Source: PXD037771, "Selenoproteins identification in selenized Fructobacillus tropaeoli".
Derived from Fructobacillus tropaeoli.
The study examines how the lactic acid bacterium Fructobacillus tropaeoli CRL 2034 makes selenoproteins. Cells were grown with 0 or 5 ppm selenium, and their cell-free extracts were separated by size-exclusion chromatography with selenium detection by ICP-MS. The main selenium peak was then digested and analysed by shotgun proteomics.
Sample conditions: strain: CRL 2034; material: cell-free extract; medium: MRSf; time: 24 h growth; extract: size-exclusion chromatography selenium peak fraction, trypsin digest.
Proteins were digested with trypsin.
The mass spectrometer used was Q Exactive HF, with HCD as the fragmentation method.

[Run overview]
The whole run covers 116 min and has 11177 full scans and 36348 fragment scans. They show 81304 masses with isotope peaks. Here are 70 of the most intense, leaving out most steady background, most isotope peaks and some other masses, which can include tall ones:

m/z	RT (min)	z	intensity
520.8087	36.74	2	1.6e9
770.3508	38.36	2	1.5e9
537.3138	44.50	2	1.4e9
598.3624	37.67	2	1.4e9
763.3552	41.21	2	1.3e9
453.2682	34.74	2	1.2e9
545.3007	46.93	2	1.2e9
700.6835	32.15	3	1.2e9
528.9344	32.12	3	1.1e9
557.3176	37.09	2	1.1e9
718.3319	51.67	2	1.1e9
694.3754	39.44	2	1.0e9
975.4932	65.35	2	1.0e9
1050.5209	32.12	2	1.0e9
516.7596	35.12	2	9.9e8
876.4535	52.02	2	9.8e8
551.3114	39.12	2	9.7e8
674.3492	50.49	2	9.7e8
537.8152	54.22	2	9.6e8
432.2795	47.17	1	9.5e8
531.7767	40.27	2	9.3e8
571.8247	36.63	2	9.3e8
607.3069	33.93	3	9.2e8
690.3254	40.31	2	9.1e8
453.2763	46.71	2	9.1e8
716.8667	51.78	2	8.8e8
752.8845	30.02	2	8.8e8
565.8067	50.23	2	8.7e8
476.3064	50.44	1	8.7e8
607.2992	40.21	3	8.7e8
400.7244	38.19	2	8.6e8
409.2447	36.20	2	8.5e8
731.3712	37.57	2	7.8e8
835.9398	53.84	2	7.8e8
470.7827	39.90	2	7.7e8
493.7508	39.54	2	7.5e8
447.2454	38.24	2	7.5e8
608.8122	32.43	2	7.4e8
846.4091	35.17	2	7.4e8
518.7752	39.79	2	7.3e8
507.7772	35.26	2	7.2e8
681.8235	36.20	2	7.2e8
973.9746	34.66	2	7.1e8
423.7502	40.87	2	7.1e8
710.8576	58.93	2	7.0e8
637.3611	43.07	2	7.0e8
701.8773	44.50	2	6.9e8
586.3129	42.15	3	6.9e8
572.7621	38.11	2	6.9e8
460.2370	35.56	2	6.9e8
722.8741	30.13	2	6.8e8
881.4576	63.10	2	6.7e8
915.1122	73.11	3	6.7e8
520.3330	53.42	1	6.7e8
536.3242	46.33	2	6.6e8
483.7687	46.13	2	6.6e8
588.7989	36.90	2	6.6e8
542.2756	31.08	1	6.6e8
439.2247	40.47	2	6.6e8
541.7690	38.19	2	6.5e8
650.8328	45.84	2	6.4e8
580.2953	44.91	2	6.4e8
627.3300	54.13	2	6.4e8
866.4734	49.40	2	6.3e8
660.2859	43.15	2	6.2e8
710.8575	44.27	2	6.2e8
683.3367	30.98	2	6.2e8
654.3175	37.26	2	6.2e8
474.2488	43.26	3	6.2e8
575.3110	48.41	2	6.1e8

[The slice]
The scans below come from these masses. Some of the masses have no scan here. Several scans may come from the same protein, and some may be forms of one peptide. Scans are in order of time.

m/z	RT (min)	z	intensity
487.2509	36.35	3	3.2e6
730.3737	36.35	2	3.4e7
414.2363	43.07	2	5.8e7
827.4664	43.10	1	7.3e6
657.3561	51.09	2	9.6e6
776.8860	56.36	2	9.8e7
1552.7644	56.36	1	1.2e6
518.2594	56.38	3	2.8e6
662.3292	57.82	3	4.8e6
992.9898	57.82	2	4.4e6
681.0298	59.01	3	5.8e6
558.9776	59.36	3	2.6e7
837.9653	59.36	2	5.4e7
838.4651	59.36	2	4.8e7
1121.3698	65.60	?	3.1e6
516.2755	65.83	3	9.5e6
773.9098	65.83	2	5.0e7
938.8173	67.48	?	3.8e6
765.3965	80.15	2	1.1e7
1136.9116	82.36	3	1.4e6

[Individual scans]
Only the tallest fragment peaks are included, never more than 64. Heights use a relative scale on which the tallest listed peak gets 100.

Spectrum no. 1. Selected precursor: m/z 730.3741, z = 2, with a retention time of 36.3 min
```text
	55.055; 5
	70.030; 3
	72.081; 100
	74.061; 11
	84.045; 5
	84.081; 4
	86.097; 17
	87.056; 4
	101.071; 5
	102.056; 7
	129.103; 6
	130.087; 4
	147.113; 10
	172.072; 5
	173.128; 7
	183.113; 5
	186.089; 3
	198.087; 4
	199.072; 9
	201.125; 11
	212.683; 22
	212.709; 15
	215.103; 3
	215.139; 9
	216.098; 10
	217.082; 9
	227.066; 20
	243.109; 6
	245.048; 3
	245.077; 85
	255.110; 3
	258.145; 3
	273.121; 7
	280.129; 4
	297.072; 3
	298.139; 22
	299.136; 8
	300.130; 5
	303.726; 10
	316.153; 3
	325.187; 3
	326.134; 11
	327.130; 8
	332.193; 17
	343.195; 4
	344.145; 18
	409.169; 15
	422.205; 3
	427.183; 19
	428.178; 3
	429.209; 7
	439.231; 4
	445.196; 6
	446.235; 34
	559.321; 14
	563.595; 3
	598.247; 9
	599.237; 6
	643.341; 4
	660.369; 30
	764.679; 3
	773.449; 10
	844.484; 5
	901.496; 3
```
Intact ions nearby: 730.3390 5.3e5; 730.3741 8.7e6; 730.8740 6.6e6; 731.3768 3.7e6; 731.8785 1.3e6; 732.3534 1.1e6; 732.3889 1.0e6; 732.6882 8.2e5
Interpretation: EDVTNGAITINGQK
Probability correct: 0.99
From: Tyrosine--tRNA ligase (tyrS, A0A3F3HG44)
Peak annotations:
* 72.081 = V immonium
* 245.077 = b2
* 446.235 = y4
* 660.369 = y6
* 227.066 = b2-H2O
* 427.183 = b4-H2O
* 344.145 = b3
* 86.097 = L/I immonium
* 332.193 = y3
* 559.321 = y5
* 74.061 = T immonium
* 326.134 = b3-H2O
* 201.125 = internal VT
* 147.113 = y1
* 773.449 = y7
* 216.098 = internal TN
* 215.139 = internal IT
* 217.082 = a2
* 598.247 = b6-H2O
* 429.209 = y4-NH3
* 173.128 = internal VT-CO
* 273.121 = internal TNG
* 102.056 = a1
* 445.196 = b4
* 599.237 = b6-NH3
* 129.103 = y1-H2O
* 243.109 = internal NGA
* 844.484 = y8
* 101.071 = Q immonium
* 84.045 = E-H2O immonium
* 183.113 = internal VT-H2O
* 300.130 = internal NGQ
* 172.072 = internal NG
* 84.081 = K-NH3 immonium
* 643.341 = y6-NH3
* 87.056 = N immonium
* 130.087 = y1-NH3
* 343.195 = internal GAIT
* 198.087 = internal TN-H2O
* 215.103 = internal DV
* 316.153 = a3
* 255.110 = internal TNG-H2O
* 258.145 = y2-NH3
* 186.089 = internal GQ

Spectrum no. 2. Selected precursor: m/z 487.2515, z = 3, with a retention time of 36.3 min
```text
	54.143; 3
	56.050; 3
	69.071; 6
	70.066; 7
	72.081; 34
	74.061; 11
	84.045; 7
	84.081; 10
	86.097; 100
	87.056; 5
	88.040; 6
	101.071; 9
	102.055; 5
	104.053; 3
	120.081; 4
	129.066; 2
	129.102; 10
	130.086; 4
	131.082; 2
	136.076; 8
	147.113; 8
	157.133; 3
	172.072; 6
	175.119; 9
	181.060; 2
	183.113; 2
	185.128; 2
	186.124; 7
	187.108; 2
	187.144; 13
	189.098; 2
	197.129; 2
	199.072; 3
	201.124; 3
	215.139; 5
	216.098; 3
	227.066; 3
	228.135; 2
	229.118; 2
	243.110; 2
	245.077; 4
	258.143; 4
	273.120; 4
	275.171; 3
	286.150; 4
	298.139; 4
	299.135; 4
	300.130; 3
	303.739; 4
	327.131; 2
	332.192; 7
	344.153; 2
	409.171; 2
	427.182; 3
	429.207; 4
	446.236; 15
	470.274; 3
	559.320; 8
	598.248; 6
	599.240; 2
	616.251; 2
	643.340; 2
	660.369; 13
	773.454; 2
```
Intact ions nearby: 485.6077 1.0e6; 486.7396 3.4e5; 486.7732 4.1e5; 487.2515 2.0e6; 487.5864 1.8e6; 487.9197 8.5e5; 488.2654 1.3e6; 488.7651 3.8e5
Same neutral mass as scan 1, in a different charge state and at about the same time. Shared peaks include scan 1's b2, y1, y3, y4, y5, y6 and y7.
Interpretation: EDVTNGAITINGQK
Probability correct: 0.99
From: Tyrosine--tRNA ligase (tyrS, A0A3F3HG44)
Peak annotations:
* 86.097 = L/I immonium
* 72.081 = V immonium
* 446.236 = y4
* 660.369 = y6
* 187.144 = internal IT-CO
* 74.061 = y1++
* 84.081 = K-NH3 immonium
* 129.102 = y1-H2O
* 101.071 = Q immonium
* 147.113 = y1
* 559.320 = y5
* 84.045 = E-H2O immonium
* 332.192 = y3
* 598.248 = b6-H2O
* 88.040 = D immonium
* 172.072 = internal NG
* 215.139 = internal IT
* 87.056 = N immonium
* 102.055 = a1
* 429.207 = y4-NH3
* 245.077 = b2
* 130.086 = y1-NH3
* 273.120 = internal TNG
* 258.143 = y2-NH3
* 427.182 = b4-H2O
* 216.098 = internal TN
* 300.130 = internal NGQ
* 201.124 = internal VT
* 227.066 = b2-H2O
* 157.133 = internal AI-CO
* 275.171 = y2
* 129.066 = internal GA
* 243.110 = internal NGA
* 616.251 = b6
* 185.128 = internal AI
* 197.129 = internal IT-H2O
* 773.454 = y7
* 183.113 = internal VT-H2O
* 228.135 = internal IN
* 643.340 = y6-NH3

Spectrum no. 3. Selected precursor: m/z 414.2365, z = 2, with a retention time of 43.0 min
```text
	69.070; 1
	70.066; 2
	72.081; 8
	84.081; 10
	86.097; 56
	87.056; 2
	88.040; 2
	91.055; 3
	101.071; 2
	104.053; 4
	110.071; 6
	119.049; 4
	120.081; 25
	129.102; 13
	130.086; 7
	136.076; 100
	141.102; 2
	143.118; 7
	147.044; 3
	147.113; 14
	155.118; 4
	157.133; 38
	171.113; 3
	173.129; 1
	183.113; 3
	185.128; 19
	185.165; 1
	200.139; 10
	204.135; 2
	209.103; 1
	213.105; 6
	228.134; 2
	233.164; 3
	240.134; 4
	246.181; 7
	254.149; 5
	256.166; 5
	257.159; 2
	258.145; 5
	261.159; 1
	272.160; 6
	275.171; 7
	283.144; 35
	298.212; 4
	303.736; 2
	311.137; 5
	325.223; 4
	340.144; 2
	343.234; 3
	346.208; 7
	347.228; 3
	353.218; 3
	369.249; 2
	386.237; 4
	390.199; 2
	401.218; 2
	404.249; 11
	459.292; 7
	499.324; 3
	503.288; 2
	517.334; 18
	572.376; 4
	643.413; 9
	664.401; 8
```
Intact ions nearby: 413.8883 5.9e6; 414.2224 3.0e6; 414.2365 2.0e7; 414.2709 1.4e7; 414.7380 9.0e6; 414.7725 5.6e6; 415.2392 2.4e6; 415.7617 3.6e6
Interpretation: YFLGTVK
Probability correct: 0.99
From: Tyrosine--tRNA ligase (tyrS, A0A3F3HG44)
Peak annotations:
* 136.076 = Y immonium
* 86.097 = L/I immonium
* 283.144 = a2
* 120.081 = F immonium
* 517.334 = y5
* 147.113 = y1
* 129.102 = y1-H2O
* 404.249 = y4
* 84.081 = K-NH3 immonium
* 72.081 = V immonium
* 664.401 = y6
* 143.118 = internal LG-CO
* 246.181 = y2
* 130.086 = y1-NH3
* 272.160 = internal LGT
* 254.149 = internal LGT-H2O
* 258.145 = internal GTV
* 311.137 = b2
* 386.237 = y4-H2O
* 240.134 = internal GTV-H2O
* 499.324 = y5-H2O
* 233.164 = internal FL-CO
* 171.113 = internal LG
* 347.228 = y3
* 261.159 = internal FL
Probably co-isolated: ALALLAQK/2 at m/z 414.27, with b2 185.128, b3 256.166, y2 275.171, y3 346.208, b4 369.249, y4 459.292, y5 572.376, y6 643.413

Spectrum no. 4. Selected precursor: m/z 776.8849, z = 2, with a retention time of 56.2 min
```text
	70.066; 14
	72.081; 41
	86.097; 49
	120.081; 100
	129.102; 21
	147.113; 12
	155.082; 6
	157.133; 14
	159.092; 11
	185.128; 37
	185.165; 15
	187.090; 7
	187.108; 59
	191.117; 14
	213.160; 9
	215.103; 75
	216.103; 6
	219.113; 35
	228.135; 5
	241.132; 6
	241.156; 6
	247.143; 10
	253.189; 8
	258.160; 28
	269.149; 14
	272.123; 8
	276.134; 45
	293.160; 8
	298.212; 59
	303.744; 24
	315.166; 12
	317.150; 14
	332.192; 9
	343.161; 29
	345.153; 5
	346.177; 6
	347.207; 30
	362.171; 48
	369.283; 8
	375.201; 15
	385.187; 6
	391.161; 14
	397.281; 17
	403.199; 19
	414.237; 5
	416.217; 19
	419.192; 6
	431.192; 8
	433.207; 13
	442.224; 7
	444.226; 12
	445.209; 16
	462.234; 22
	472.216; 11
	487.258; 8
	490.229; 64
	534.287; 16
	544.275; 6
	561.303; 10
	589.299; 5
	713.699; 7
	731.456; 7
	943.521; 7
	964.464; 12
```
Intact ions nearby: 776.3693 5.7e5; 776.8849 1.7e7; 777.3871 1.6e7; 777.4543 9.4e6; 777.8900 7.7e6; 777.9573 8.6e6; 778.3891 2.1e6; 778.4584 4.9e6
Interpretation: DVFAGVPGFETTNAK
Probability correct: 0.99
From: Tyrosine--tRNA ligase (tyrS, A0A3F3HG44)
Peak annotations:
* 120.081 = F immonium
* 215.103 = b2
* 490.229 = b5
* 187.108 = a2
* 362.171 = b3
* 276.134 = internal FAG
* 72.081 = V immonium
* 219.113 = internal FA
* 462.234 = a5
* 129.102 = y1-H2O
* 416.217 = y4-NH3
* 534.287 = y5
* 375.201 = internal VFAG
* 70.066 = P immonium
* 191.117 = internal FA-CO
* 433.207 = b4
* 964.464 = y9
* 147.113 = y1
* 315.166 = y3-NH3
* 472.216 = b5-H2O
* 561.303 = a6
* 247.143 = internal VF
* 332.192 = y3
* 431.192 = internal PGFE
* 155.082 = internal PG
* 589.299 = b6
* 228.135 = internal AGV

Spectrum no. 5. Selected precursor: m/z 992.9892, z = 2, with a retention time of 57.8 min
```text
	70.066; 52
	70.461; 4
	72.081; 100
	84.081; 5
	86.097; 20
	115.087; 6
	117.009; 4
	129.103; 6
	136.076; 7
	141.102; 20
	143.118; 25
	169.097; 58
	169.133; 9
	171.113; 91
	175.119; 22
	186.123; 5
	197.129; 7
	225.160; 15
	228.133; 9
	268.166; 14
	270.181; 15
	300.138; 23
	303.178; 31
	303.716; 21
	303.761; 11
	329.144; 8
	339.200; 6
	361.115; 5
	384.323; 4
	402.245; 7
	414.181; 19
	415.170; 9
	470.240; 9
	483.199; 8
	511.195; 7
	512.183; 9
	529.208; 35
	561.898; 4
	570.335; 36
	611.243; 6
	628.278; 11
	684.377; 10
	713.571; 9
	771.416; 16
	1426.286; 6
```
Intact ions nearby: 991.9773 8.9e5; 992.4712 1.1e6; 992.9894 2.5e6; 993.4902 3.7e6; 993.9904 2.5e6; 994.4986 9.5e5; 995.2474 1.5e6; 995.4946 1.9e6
Interpretation: VAVPAMNDVMWSNPAVQR
Probability correct: 0.90
From: a variant or close relative of Coenzyme A biosynthesis bifunctional protein CoaBC (coaBC, A0ABM9MSA5)
Peak annotations:
* 72.081 = V immonium
* 171.113 = b2
* 169.097 = internal PA
* 70.066 = P immonium
* 570.335 = y5
* 529.208 = internal PAMND
* 303.178 = y2
* 143.118 = a2
* 300.138 = internal PAM
* 175.119 = y1
* 141.102 = internal PA-CO
* 414.181 = internal PAMN
* 771.416 = y7
* 270.181 = b3
* 268.166 = internal AVP
* 628.278 = internal PAMNDV
* 684.377 = y6
* 169.133 = internal VP-CO
* 228.133 = internal VQ
* 329.144 = internal NDV
* 197.129 = internal VP
* 402.245 = y3
* 339.200 = internal AVPA
* 361.115 = internal MND

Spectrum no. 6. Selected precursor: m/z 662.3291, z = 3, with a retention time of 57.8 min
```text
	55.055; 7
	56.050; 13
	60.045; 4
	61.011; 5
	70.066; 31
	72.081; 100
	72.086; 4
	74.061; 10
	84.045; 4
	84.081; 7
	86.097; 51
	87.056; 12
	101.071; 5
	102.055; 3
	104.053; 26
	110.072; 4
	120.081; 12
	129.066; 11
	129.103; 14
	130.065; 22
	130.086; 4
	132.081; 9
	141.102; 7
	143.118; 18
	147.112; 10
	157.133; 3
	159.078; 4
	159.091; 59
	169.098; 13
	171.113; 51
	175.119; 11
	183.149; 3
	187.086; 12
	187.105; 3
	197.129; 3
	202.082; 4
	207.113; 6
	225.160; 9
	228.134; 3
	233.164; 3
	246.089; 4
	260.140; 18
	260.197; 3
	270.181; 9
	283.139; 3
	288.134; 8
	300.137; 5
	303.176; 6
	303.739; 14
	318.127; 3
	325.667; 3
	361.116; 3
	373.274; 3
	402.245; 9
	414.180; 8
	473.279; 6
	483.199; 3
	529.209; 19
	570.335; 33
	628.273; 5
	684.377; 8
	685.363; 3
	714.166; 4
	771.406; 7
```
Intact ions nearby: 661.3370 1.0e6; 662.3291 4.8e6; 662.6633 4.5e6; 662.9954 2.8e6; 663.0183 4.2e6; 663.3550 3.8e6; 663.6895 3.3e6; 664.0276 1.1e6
The same neutral mass as scan 5, at another charge and at about the same time. Shared peaks include that scan's b2, b3, y1, y2, y3, y5, y6 and y7.
Interpretation: VAVPAMNDVMWSNPAVQR
Probability correct: 0.99
From: a variant or close relative of Coenzyme A biosynthesis bifunctional protein CoaBC (coaBC, A0ABM9MSA5)
Peak annotations:
* 72.081 = V immonium
* 159.091 = W immonium
* 171.113 = b2
* 570.335 = y5
* 70.066 = P immonium
* 104.053 = M immonium
* 529.209 = internal PAMND
* 143.118 = a2
* 169.098 = internal PA
* 87.056 = N immonium
* 175.119 = y1
* 270.181 = b3
* 402.245 = y3
* 414.180 = internal PAMN
* 684.377 = y6
* 141.102 = internal PA-CO
* 771.406 = y7
* 473.279 = y4
* 303.176 = y2
* 101.071 = Q immonium
* 628.273 = internal PAMNDV
* 300.137 = internal PAM
* 84.045 = Q-NH3 immonium
* 202.082 = internal SN
* 246.089 = internal MN
* 60.045 = S immonium
* 318.127 = internal MW
* 283.139 = internal NPA
* 228.134 = internal VQ
* 197.129 = internal VP
* 361.116 = internal MND

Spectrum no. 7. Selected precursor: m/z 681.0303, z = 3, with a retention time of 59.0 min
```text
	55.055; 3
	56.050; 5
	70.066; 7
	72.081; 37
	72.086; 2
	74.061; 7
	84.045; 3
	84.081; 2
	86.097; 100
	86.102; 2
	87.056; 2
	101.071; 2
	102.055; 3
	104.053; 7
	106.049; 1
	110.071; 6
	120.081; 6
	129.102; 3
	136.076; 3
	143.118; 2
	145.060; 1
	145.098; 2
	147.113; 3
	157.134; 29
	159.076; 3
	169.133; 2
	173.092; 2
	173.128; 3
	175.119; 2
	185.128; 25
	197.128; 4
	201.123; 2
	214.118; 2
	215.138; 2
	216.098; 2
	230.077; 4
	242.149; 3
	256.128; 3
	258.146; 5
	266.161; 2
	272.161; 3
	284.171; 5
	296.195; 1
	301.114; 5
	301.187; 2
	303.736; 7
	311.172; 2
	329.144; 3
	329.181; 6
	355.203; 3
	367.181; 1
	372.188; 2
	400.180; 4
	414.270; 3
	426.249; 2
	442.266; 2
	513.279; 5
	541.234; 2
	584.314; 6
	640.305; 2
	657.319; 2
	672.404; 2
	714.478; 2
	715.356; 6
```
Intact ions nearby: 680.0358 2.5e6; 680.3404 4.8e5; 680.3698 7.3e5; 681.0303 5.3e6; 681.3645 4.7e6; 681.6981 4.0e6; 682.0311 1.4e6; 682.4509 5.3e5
Interpretation: LASGLADNVLTATVMASAAHK
Probability correct: 0.99
From: a variant or close relative of Coenzyme A biosynthesis bifunctional protein CoaBC (coaBC, A0ABM9MSA5)
Peak annotations:
* 86.097 = L/I immonium
* 72.081 = V immonium
* 157.134 = a2
* 185.128 = b2
* 104.053 = M immonium
* 74.061 = y1++
* 715.356 = y7
* 110.071 = H immonium
* 584.314 = y6
* 329.181 = b4
* 284.171 = y2
* 513.279 = y5
* 301.114 = internal ADN
* 258.146 = internal SGL
* 230.077 = internal DN
* 400.180 = internal ADNV
* 197.128 = internal LT-H2O
* 355.203 = y3
* 129.102 = y1-H2O
* 272.161 = b3
* 329.144 = internal DNV
* 242.149 = internal GLA
* 147.113 = y1
* 159.076 = internal AS
* 414.270 = a5
* 173.128 = internal TV-CO
* 426.249 = y4
* 266.161 = y2-H2O
* 311.172 = b4-H2O
* 216.098 = internal ASG
* 214.118 = internal NV
* 87.056 = N immonium
* 301.187 = a4
* 442.266 = b5
* 145.098 = internal TA-CO
* 84.081 = K-NH3 immonium
* 215.138 = internal LT
* 201.123 = internal TV
* 173.092 = internal TA
* 145.060 = internal SG

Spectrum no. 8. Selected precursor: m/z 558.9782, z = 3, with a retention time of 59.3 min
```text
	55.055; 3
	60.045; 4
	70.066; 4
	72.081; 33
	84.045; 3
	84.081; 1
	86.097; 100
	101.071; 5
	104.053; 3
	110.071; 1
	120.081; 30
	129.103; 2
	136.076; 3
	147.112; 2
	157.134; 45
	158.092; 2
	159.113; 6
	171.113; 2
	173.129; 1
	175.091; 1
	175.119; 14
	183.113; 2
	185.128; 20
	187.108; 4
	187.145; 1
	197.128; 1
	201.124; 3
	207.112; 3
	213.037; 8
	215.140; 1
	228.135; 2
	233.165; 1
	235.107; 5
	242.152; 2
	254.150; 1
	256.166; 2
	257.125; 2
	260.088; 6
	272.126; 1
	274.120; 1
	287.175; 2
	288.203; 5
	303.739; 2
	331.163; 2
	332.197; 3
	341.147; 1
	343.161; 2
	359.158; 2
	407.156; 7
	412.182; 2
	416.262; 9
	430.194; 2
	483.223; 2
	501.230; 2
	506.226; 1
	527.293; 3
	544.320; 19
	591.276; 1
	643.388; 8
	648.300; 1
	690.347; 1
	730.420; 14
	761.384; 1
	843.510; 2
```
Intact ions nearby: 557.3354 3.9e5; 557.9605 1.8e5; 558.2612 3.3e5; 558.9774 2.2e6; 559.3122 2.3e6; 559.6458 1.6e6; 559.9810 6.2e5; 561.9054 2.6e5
Interpretation: ALFSGDVAALSVQQIR
Probability correct: 0.99
From: Tyrosine--tRNA ligase (tyrS, A0A3F3HG44)
Peak annotations:
* 86.097 = L/I immonium
* 157.134 = a2
* 72.081 = V immonium
* 120.081 = F immonium
* 185.128 = b2
* 544.320 = y4
* 175.119 = y1
* 730.420 = y6
* 416.262 = y3
* 643.388 = y5
* 407.156 = internal FSGD
* 159.113 = internal SV-CO
* 260.088 = internal SGD
* 288.203 = y2
* 101.071 = Q immonium
* 235.107 = internal FS
* 60.045 = S immonium
* 187.108 = internal SV
* 527.293 = y4-NH3
* 84.045 = Q-NH3 immonium
* 207.112 = internal FS-CO
* 332.197 = b3
* 201.124 = internal LS
* 228.135 = internal VQ
* 171.113 = internal VA
* 158.092 = y1-NH3
* 843.510 = y7
* 359.158 = internal SGDV
* 242.152 = internal QI
* 256.166 = internal AAL
* 257.125 = internal QQ
* 183.113 = internal LS-H2O
* 343.161 = internal GDVA
* 272.126 = internal GDV
* 761.384 = b8
* 591.276 = b6
* 690.347 = b7
* 173.129 = internal LS-CO

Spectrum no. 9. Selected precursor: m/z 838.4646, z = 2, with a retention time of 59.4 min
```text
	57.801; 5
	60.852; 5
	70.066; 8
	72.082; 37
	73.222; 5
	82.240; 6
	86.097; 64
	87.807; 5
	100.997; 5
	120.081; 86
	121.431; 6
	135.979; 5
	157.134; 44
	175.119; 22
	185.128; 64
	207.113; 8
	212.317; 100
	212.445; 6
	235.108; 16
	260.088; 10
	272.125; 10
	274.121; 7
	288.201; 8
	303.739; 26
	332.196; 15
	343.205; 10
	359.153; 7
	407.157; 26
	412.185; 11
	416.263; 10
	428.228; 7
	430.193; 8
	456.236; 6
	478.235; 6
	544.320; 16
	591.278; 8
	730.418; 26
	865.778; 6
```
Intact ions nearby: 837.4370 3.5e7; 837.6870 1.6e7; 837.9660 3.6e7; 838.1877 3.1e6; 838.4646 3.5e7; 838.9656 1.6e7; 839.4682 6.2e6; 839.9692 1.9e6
Interpretation: ALFSGDVAALSVQQIR at M+1
Probability correct: 0.99
From: Tyrosine--tRNA ligase (tyrS, A0A3F3HG44)
Peak annotations:
* 120.081 = F immonium
* 185.128 = b2
* 86.097 = L/I immonium
* 157.134 = a2
* 72.082 = V immonium
* 730.418 = y6
* 407.157 = internal FSGD
* 175.119 = y1
* 235.108 = internal FS
* 544.320 = y4
* 332.196 = b3
* 260.088 = internal SGD
* 272.125 = internal GDV
* 416.263 = y3
* 207.113 = internal FS-CO
* 288.201 = y2
* 591.278 = b6
* 359.153 = internal SGDV

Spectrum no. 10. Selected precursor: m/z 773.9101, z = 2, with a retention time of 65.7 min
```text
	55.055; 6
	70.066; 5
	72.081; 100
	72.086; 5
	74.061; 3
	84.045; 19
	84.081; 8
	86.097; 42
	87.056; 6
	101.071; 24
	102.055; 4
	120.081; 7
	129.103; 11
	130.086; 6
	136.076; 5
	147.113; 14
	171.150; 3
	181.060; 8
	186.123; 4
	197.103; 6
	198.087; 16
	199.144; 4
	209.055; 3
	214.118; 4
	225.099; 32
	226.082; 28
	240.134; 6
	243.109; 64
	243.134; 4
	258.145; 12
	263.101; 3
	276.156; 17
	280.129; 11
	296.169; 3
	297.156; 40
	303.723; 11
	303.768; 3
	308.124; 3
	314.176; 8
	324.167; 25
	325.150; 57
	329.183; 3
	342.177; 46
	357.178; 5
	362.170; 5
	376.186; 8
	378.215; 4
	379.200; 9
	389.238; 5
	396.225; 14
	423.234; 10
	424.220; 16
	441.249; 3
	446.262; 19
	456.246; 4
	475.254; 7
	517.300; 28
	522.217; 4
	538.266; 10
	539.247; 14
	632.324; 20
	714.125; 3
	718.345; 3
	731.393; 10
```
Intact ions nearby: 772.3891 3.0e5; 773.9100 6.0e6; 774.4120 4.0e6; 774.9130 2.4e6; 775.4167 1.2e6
Interpretation: QNVVDFLVDAGIEK
Probability correct: 0.99
From: Tyrosine--tRNA ligase (tyrS, A0A3F3HG44)
Peak annotations:
* 72.081 = V immonium
* 243.109 = b2
* 325.150 = b3-NH3
* 342.177 = b3
* 86.097 = L/I immonium
* 225.099 = b2-H2O
* 226.082 = b2-NH3
* 517.300 = y5
* 324.167 = b3-H2O
* 101.071 = a1
* 632.324 = y6
* 446.262 = y4
* 84.045 = E-H2O immonium
* 276.156 = y2
* 424.220 = b4-NH3
* 539.247 = b5-NH3
* 147.113 = y1
* 258.145 = y2-H2O
* 129.103 = y1-H2O
* 538.266 = b5-H2O
* 423.234 = b4-H2O
* 731.393 = y7
* 84.081 = K-NH3 immonium
* 376.186 = internal DFL
* 120.081 = F immonium
* 475.254 = internal VDFL
* 87.056 = N immonium
* 130.086 = y1-NH3
* 357.178 = internal DAGI
* 389.238 = y3
* 362.170 = internal VDF
* 186.123 = internal NV-CO
* 102.055 = E immonium
* 199.144 = internal VV
* 243.134 = internal IE
* 214.118 = internal NV
* 171.150 = internal VV-CO
* 263.101 = internal DF
* 441.249 = b4

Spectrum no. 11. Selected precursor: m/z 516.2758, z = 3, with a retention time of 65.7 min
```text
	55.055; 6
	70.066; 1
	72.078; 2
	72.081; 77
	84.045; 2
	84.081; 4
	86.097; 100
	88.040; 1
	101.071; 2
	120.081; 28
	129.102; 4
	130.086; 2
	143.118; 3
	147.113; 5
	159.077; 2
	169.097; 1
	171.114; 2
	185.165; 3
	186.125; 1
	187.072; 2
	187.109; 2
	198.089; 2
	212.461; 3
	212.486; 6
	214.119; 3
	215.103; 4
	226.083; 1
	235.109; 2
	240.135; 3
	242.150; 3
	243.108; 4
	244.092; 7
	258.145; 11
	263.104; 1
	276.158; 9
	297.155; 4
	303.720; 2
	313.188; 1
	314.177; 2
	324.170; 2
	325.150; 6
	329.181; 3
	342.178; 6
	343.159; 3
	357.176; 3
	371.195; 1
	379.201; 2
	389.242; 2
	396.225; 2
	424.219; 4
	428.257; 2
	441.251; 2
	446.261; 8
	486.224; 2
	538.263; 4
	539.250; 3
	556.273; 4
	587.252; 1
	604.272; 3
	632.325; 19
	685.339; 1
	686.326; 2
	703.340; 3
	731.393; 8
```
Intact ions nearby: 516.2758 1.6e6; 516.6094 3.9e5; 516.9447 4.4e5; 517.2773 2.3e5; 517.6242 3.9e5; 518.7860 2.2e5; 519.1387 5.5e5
Same neutral mass as scan 10, in a different charge state and at about the same time. The peaks in common include that scan's b3, b4, y1, y2, y3, y4, y6 and y7.
Interpretation: QNVVDFLVDAGIEK
Probability correct: 0.99
From: Tyrosine--tRNA ligase (tyrS, A0A3F3HG44)
Peak annotations:
* 86.097 = L/I immonium
* 72.081 = V immonium
* 120.081 = F immonium
* 632.325 = y6
* 258.145 = y2-H2O
* 276.158 = y2
* 731.393 = y7
* 446.261 = y4
* 244.092 = internal DAG
* 342.178 = b3
* 325.150 = b3-NH3
* 147.113 = y1
* 556.273 = b5
* 129.102 = y1-H2O
* 215.103 = internal VD
* 243.108 = b2
* 538.263 = b5-H2O
* 84.081 = K-NH3 immonium
* 424.219 = b4-NH3
* 703.340 = b6
* 539.250 = b5-NH3
* 143.118 = internal GI-CO
* 214.119 = internal NV
* 343.159 = internal VDAG
* 357.176 = internal DAGI
* 242.150 = internal AGI
* 130.086 = y1-NH3
* 389.242 = y3
* 84.045 = E-H2O immonium
* 101.071 = a1
* 441.251 = b4
* 171.114 = internal GI
* 324.170 = b3-H2O
* 187.072 = internal DA
* 187.109 = internal VD-CO
* 159.077 = internal DA-CO
* 428.257 = y4-H2O
* 235.109 = internal DF-CO
* 263.104 = internal DF
* 226.083 = b2-NH3
* 186.125 = internal NV-CO
* 685.339 = b6-H2O
* 88.040 = D immonium
* 313.188 = internal NVV
* 371.195 = internal AGIE

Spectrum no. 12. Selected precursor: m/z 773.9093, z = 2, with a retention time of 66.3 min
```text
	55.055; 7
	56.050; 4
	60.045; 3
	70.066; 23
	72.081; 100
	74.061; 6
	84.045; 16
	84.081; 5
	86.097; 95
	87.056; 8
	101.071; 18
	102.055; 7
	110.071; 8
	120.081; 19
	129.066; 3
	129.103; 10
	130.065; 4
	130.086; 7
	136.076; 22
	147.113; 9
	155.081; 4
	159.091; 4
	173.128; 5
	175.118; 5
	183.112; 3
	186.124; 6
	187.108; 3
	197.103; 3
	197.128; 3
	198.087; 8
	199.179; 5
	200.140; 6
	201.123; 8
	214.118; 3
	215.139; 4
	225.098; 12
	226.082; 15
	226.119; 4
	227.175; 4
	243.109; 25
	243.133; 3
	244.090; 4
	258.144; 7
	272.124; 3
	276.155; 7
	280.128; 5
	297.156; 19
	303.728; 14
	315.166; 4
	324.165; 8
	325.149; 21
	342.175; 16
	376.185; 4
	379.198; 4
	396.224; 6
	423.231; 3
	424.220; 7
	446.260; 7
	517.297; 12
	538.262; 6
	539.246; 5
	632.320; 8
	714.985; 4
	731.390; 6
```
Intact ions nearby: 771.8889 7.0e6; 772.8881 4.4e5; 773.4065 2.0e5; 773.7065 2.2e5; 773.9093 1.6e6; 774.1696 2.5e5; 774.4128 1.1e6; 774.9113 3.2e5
The same neutral mass as scan 11, at another charge. Recurring here: that scan's b2, b3, y1, y2, y4, y6 and y7.
Interpretation: QNVVDFLVDAGIEK
Probability correct: 0.99
From: Tyrosine--tRNA ligase (tyrS, A0A3F3HG44)
Peak annotations:
* 72.081 = V immonium
* 86.097 = L/I immonium
* 243.109 = b2
* 325.149 = b3-NH3
* 120.081 = F immonium
* 101.071 = a1
* 342.175 = b3
* 84.045 = E-H2O immonium
* 226.082 = b2-NH3
* 517.297 = y5
* 225.098 = b2-H2O
* 129.103 = y1-H2O
* 147.113 = y1
* 324.165 = b3-H2O
* 632.320 = y6
* 87.056 = N immonium
* 446.260 = y4
* 424.220 = b4-NH3
* 258.144 = y2-H2O
* 276.155 = y2
* 130.086 = y1-NH3
* 102.055 = E immonium
* 538.262 = b5-H2O
* 731.390 = y7
* 186.124 = internal NV-CO
* 84.081 = K-NH3 immonium
* 539.246 = b5-NH3
* 215.139 = internal IE-CO
* 376.185 = internal DFL
* 244.090 = internal DAG
* 214.118 = internal NV
* 423.231 = b4-H2O
* 129.066 = internal AG
* 243.133 = internal IE

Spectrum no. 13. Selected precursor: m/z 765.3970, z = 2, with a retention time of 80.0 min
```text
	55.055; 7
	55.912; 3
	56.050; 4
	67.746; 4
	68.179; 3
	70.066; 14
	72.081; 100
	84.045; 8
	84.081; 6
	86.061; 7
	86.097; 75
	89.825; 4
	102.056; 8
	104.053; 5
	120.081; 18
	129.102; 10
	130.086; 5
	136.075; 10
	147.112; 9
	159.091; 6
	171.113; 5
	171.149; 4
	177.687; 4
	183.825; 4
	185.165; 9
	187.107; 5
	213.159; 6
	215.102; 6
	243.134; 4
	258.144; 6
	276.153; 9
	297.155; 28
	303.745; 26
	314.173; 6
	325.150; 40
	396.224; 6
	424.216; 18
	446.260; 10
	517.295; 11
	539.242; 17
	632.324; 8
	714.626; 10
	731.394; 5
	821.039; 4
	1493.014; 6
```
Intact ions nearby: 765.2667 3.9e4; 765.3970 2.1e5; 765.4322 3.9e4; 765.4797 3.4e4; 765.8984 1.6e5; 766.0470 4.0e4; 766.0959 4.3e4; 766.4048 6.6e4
Relative to scan 12, the neutral mass is about 17.02 Da lighter. Recurring here: scan 12's y1, y2, y4, y5, y6 and y7. Moved by the same mass: scan 12's b3 to 325.150.
Interpretation: [Gln->pyro-Glu]-QNVVDFLVDAGIEK
Probability correct: 0.99
From: Tyrosine--tRNA ligase (tyrS, A0A3F3HG44)
Peak annotations:
* 72.081 = V immonium
* 86.097 = L/I immonium
* 325.150 = b3
* 297.155 = a3
* 120.081 = F immonium
* 424.216 = b4
* 539.242 = b5
* 517.295 = y5
* 446.260 = y4
* 129.102 = y1-H2O
* 147.112 = y1
* 185.165 = internal LV-CO
* 276.153 = y2
* 102.056 = E immonium
* 632.324 = y6
* 84.045 = a1
* 396.224 = a4
* 84.081 = K-NH3 immonium
* 213.159 = internal LV
* 258.144 = y2-H2O
* 314.173 = internal VVD
* 215.102 = internal VD
* 187.107 = internal VD-CO
* 130.086 = y1-NH3
* 171.113 = internal GI
* 731.394 = y7
* 243.134 = internal IE

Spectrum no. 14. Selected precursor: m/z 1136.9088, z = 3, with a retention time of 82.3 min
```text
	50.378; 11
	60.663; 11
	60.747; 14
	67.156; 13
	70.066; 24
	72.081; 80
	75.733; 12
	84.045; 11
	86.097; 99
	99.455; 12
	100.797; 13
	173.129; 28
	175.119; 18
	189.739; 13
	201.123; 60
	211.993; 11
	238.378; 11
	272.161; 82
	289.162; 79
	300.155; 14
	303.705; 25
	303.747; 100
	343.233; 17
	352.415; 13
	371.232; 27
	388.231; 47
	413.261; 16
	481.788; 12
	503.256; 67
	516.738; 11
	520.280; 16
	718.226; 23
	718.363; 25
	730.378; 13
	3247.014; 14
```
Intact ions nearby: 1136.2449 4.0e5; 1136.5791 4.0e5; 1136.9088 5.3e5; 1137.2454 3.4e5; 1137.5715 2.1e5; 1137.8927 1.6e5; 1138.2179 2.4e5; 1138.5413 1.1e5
Interpretation: unidentified

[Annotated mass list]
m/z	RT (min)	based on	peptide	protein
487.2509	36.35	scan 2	EDVTNGAITINGQK	tyrS
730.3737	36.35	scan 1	EDVTNGAITINGQK	tyrS
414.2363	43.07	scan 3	YFLGTVK	tyrS
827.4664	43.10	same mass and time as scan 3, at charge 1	YFLGTVK	tyrS
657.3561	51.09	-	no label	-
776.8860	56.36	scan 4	DVFAGVPGFETTNAK	tyrS
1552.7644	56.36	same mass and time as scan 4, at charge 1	DVFAGVPGFETTNAK	tyrS
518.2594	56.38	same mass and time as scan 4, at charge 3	DVFAGVPGFETTNAK	tyrS
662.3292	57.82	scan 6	VAVPAMNDVMWSNPAVQR	a variant or close relative of coaBC
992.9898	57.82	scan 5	VAVPAMNDVMWSNPAVQR	a variant or close relative of coaBC
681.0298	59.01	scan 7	LASGLADNVLTATVMASAAHK	a variant or close relative of coaBC
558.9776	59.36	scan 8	ALFSGDVAALSVQQIR	tyrS
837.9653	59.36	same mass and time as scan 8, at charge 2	ALFSGDVAALSVQQIR	tyrS
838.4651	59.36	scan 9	ALFSGDVAALSVQQIR at M+1	tyrS
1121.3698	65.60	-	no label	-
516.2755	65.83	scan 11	QNVVDFLVDAGIEK	tyrS
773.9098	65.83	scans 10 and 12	QNVVDFLVDAGIEK	tyrS
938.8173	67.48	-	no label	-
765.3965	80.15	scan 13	[Gln->pyro-Glu]-QNVVDFLVDAGIEK	tyrS
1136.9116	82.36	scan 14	no label	-

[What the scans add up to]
- Scans 1, 2, 3, 4, 8, 9, 10, 11, 12 and 13: 5 peptides of Tyrosine--tRNA ligase (tyrS, A0A3F3HG44). These scans cover residues 317-361, 368-381 and 409-415 of its 415 residues.
- Scans 5, 6 and 7: 2 peptides of Coenzyme A biosynthesis bifunctional protein CoaBC (coaBC, A0ABM9MSA5) or of its close relatives.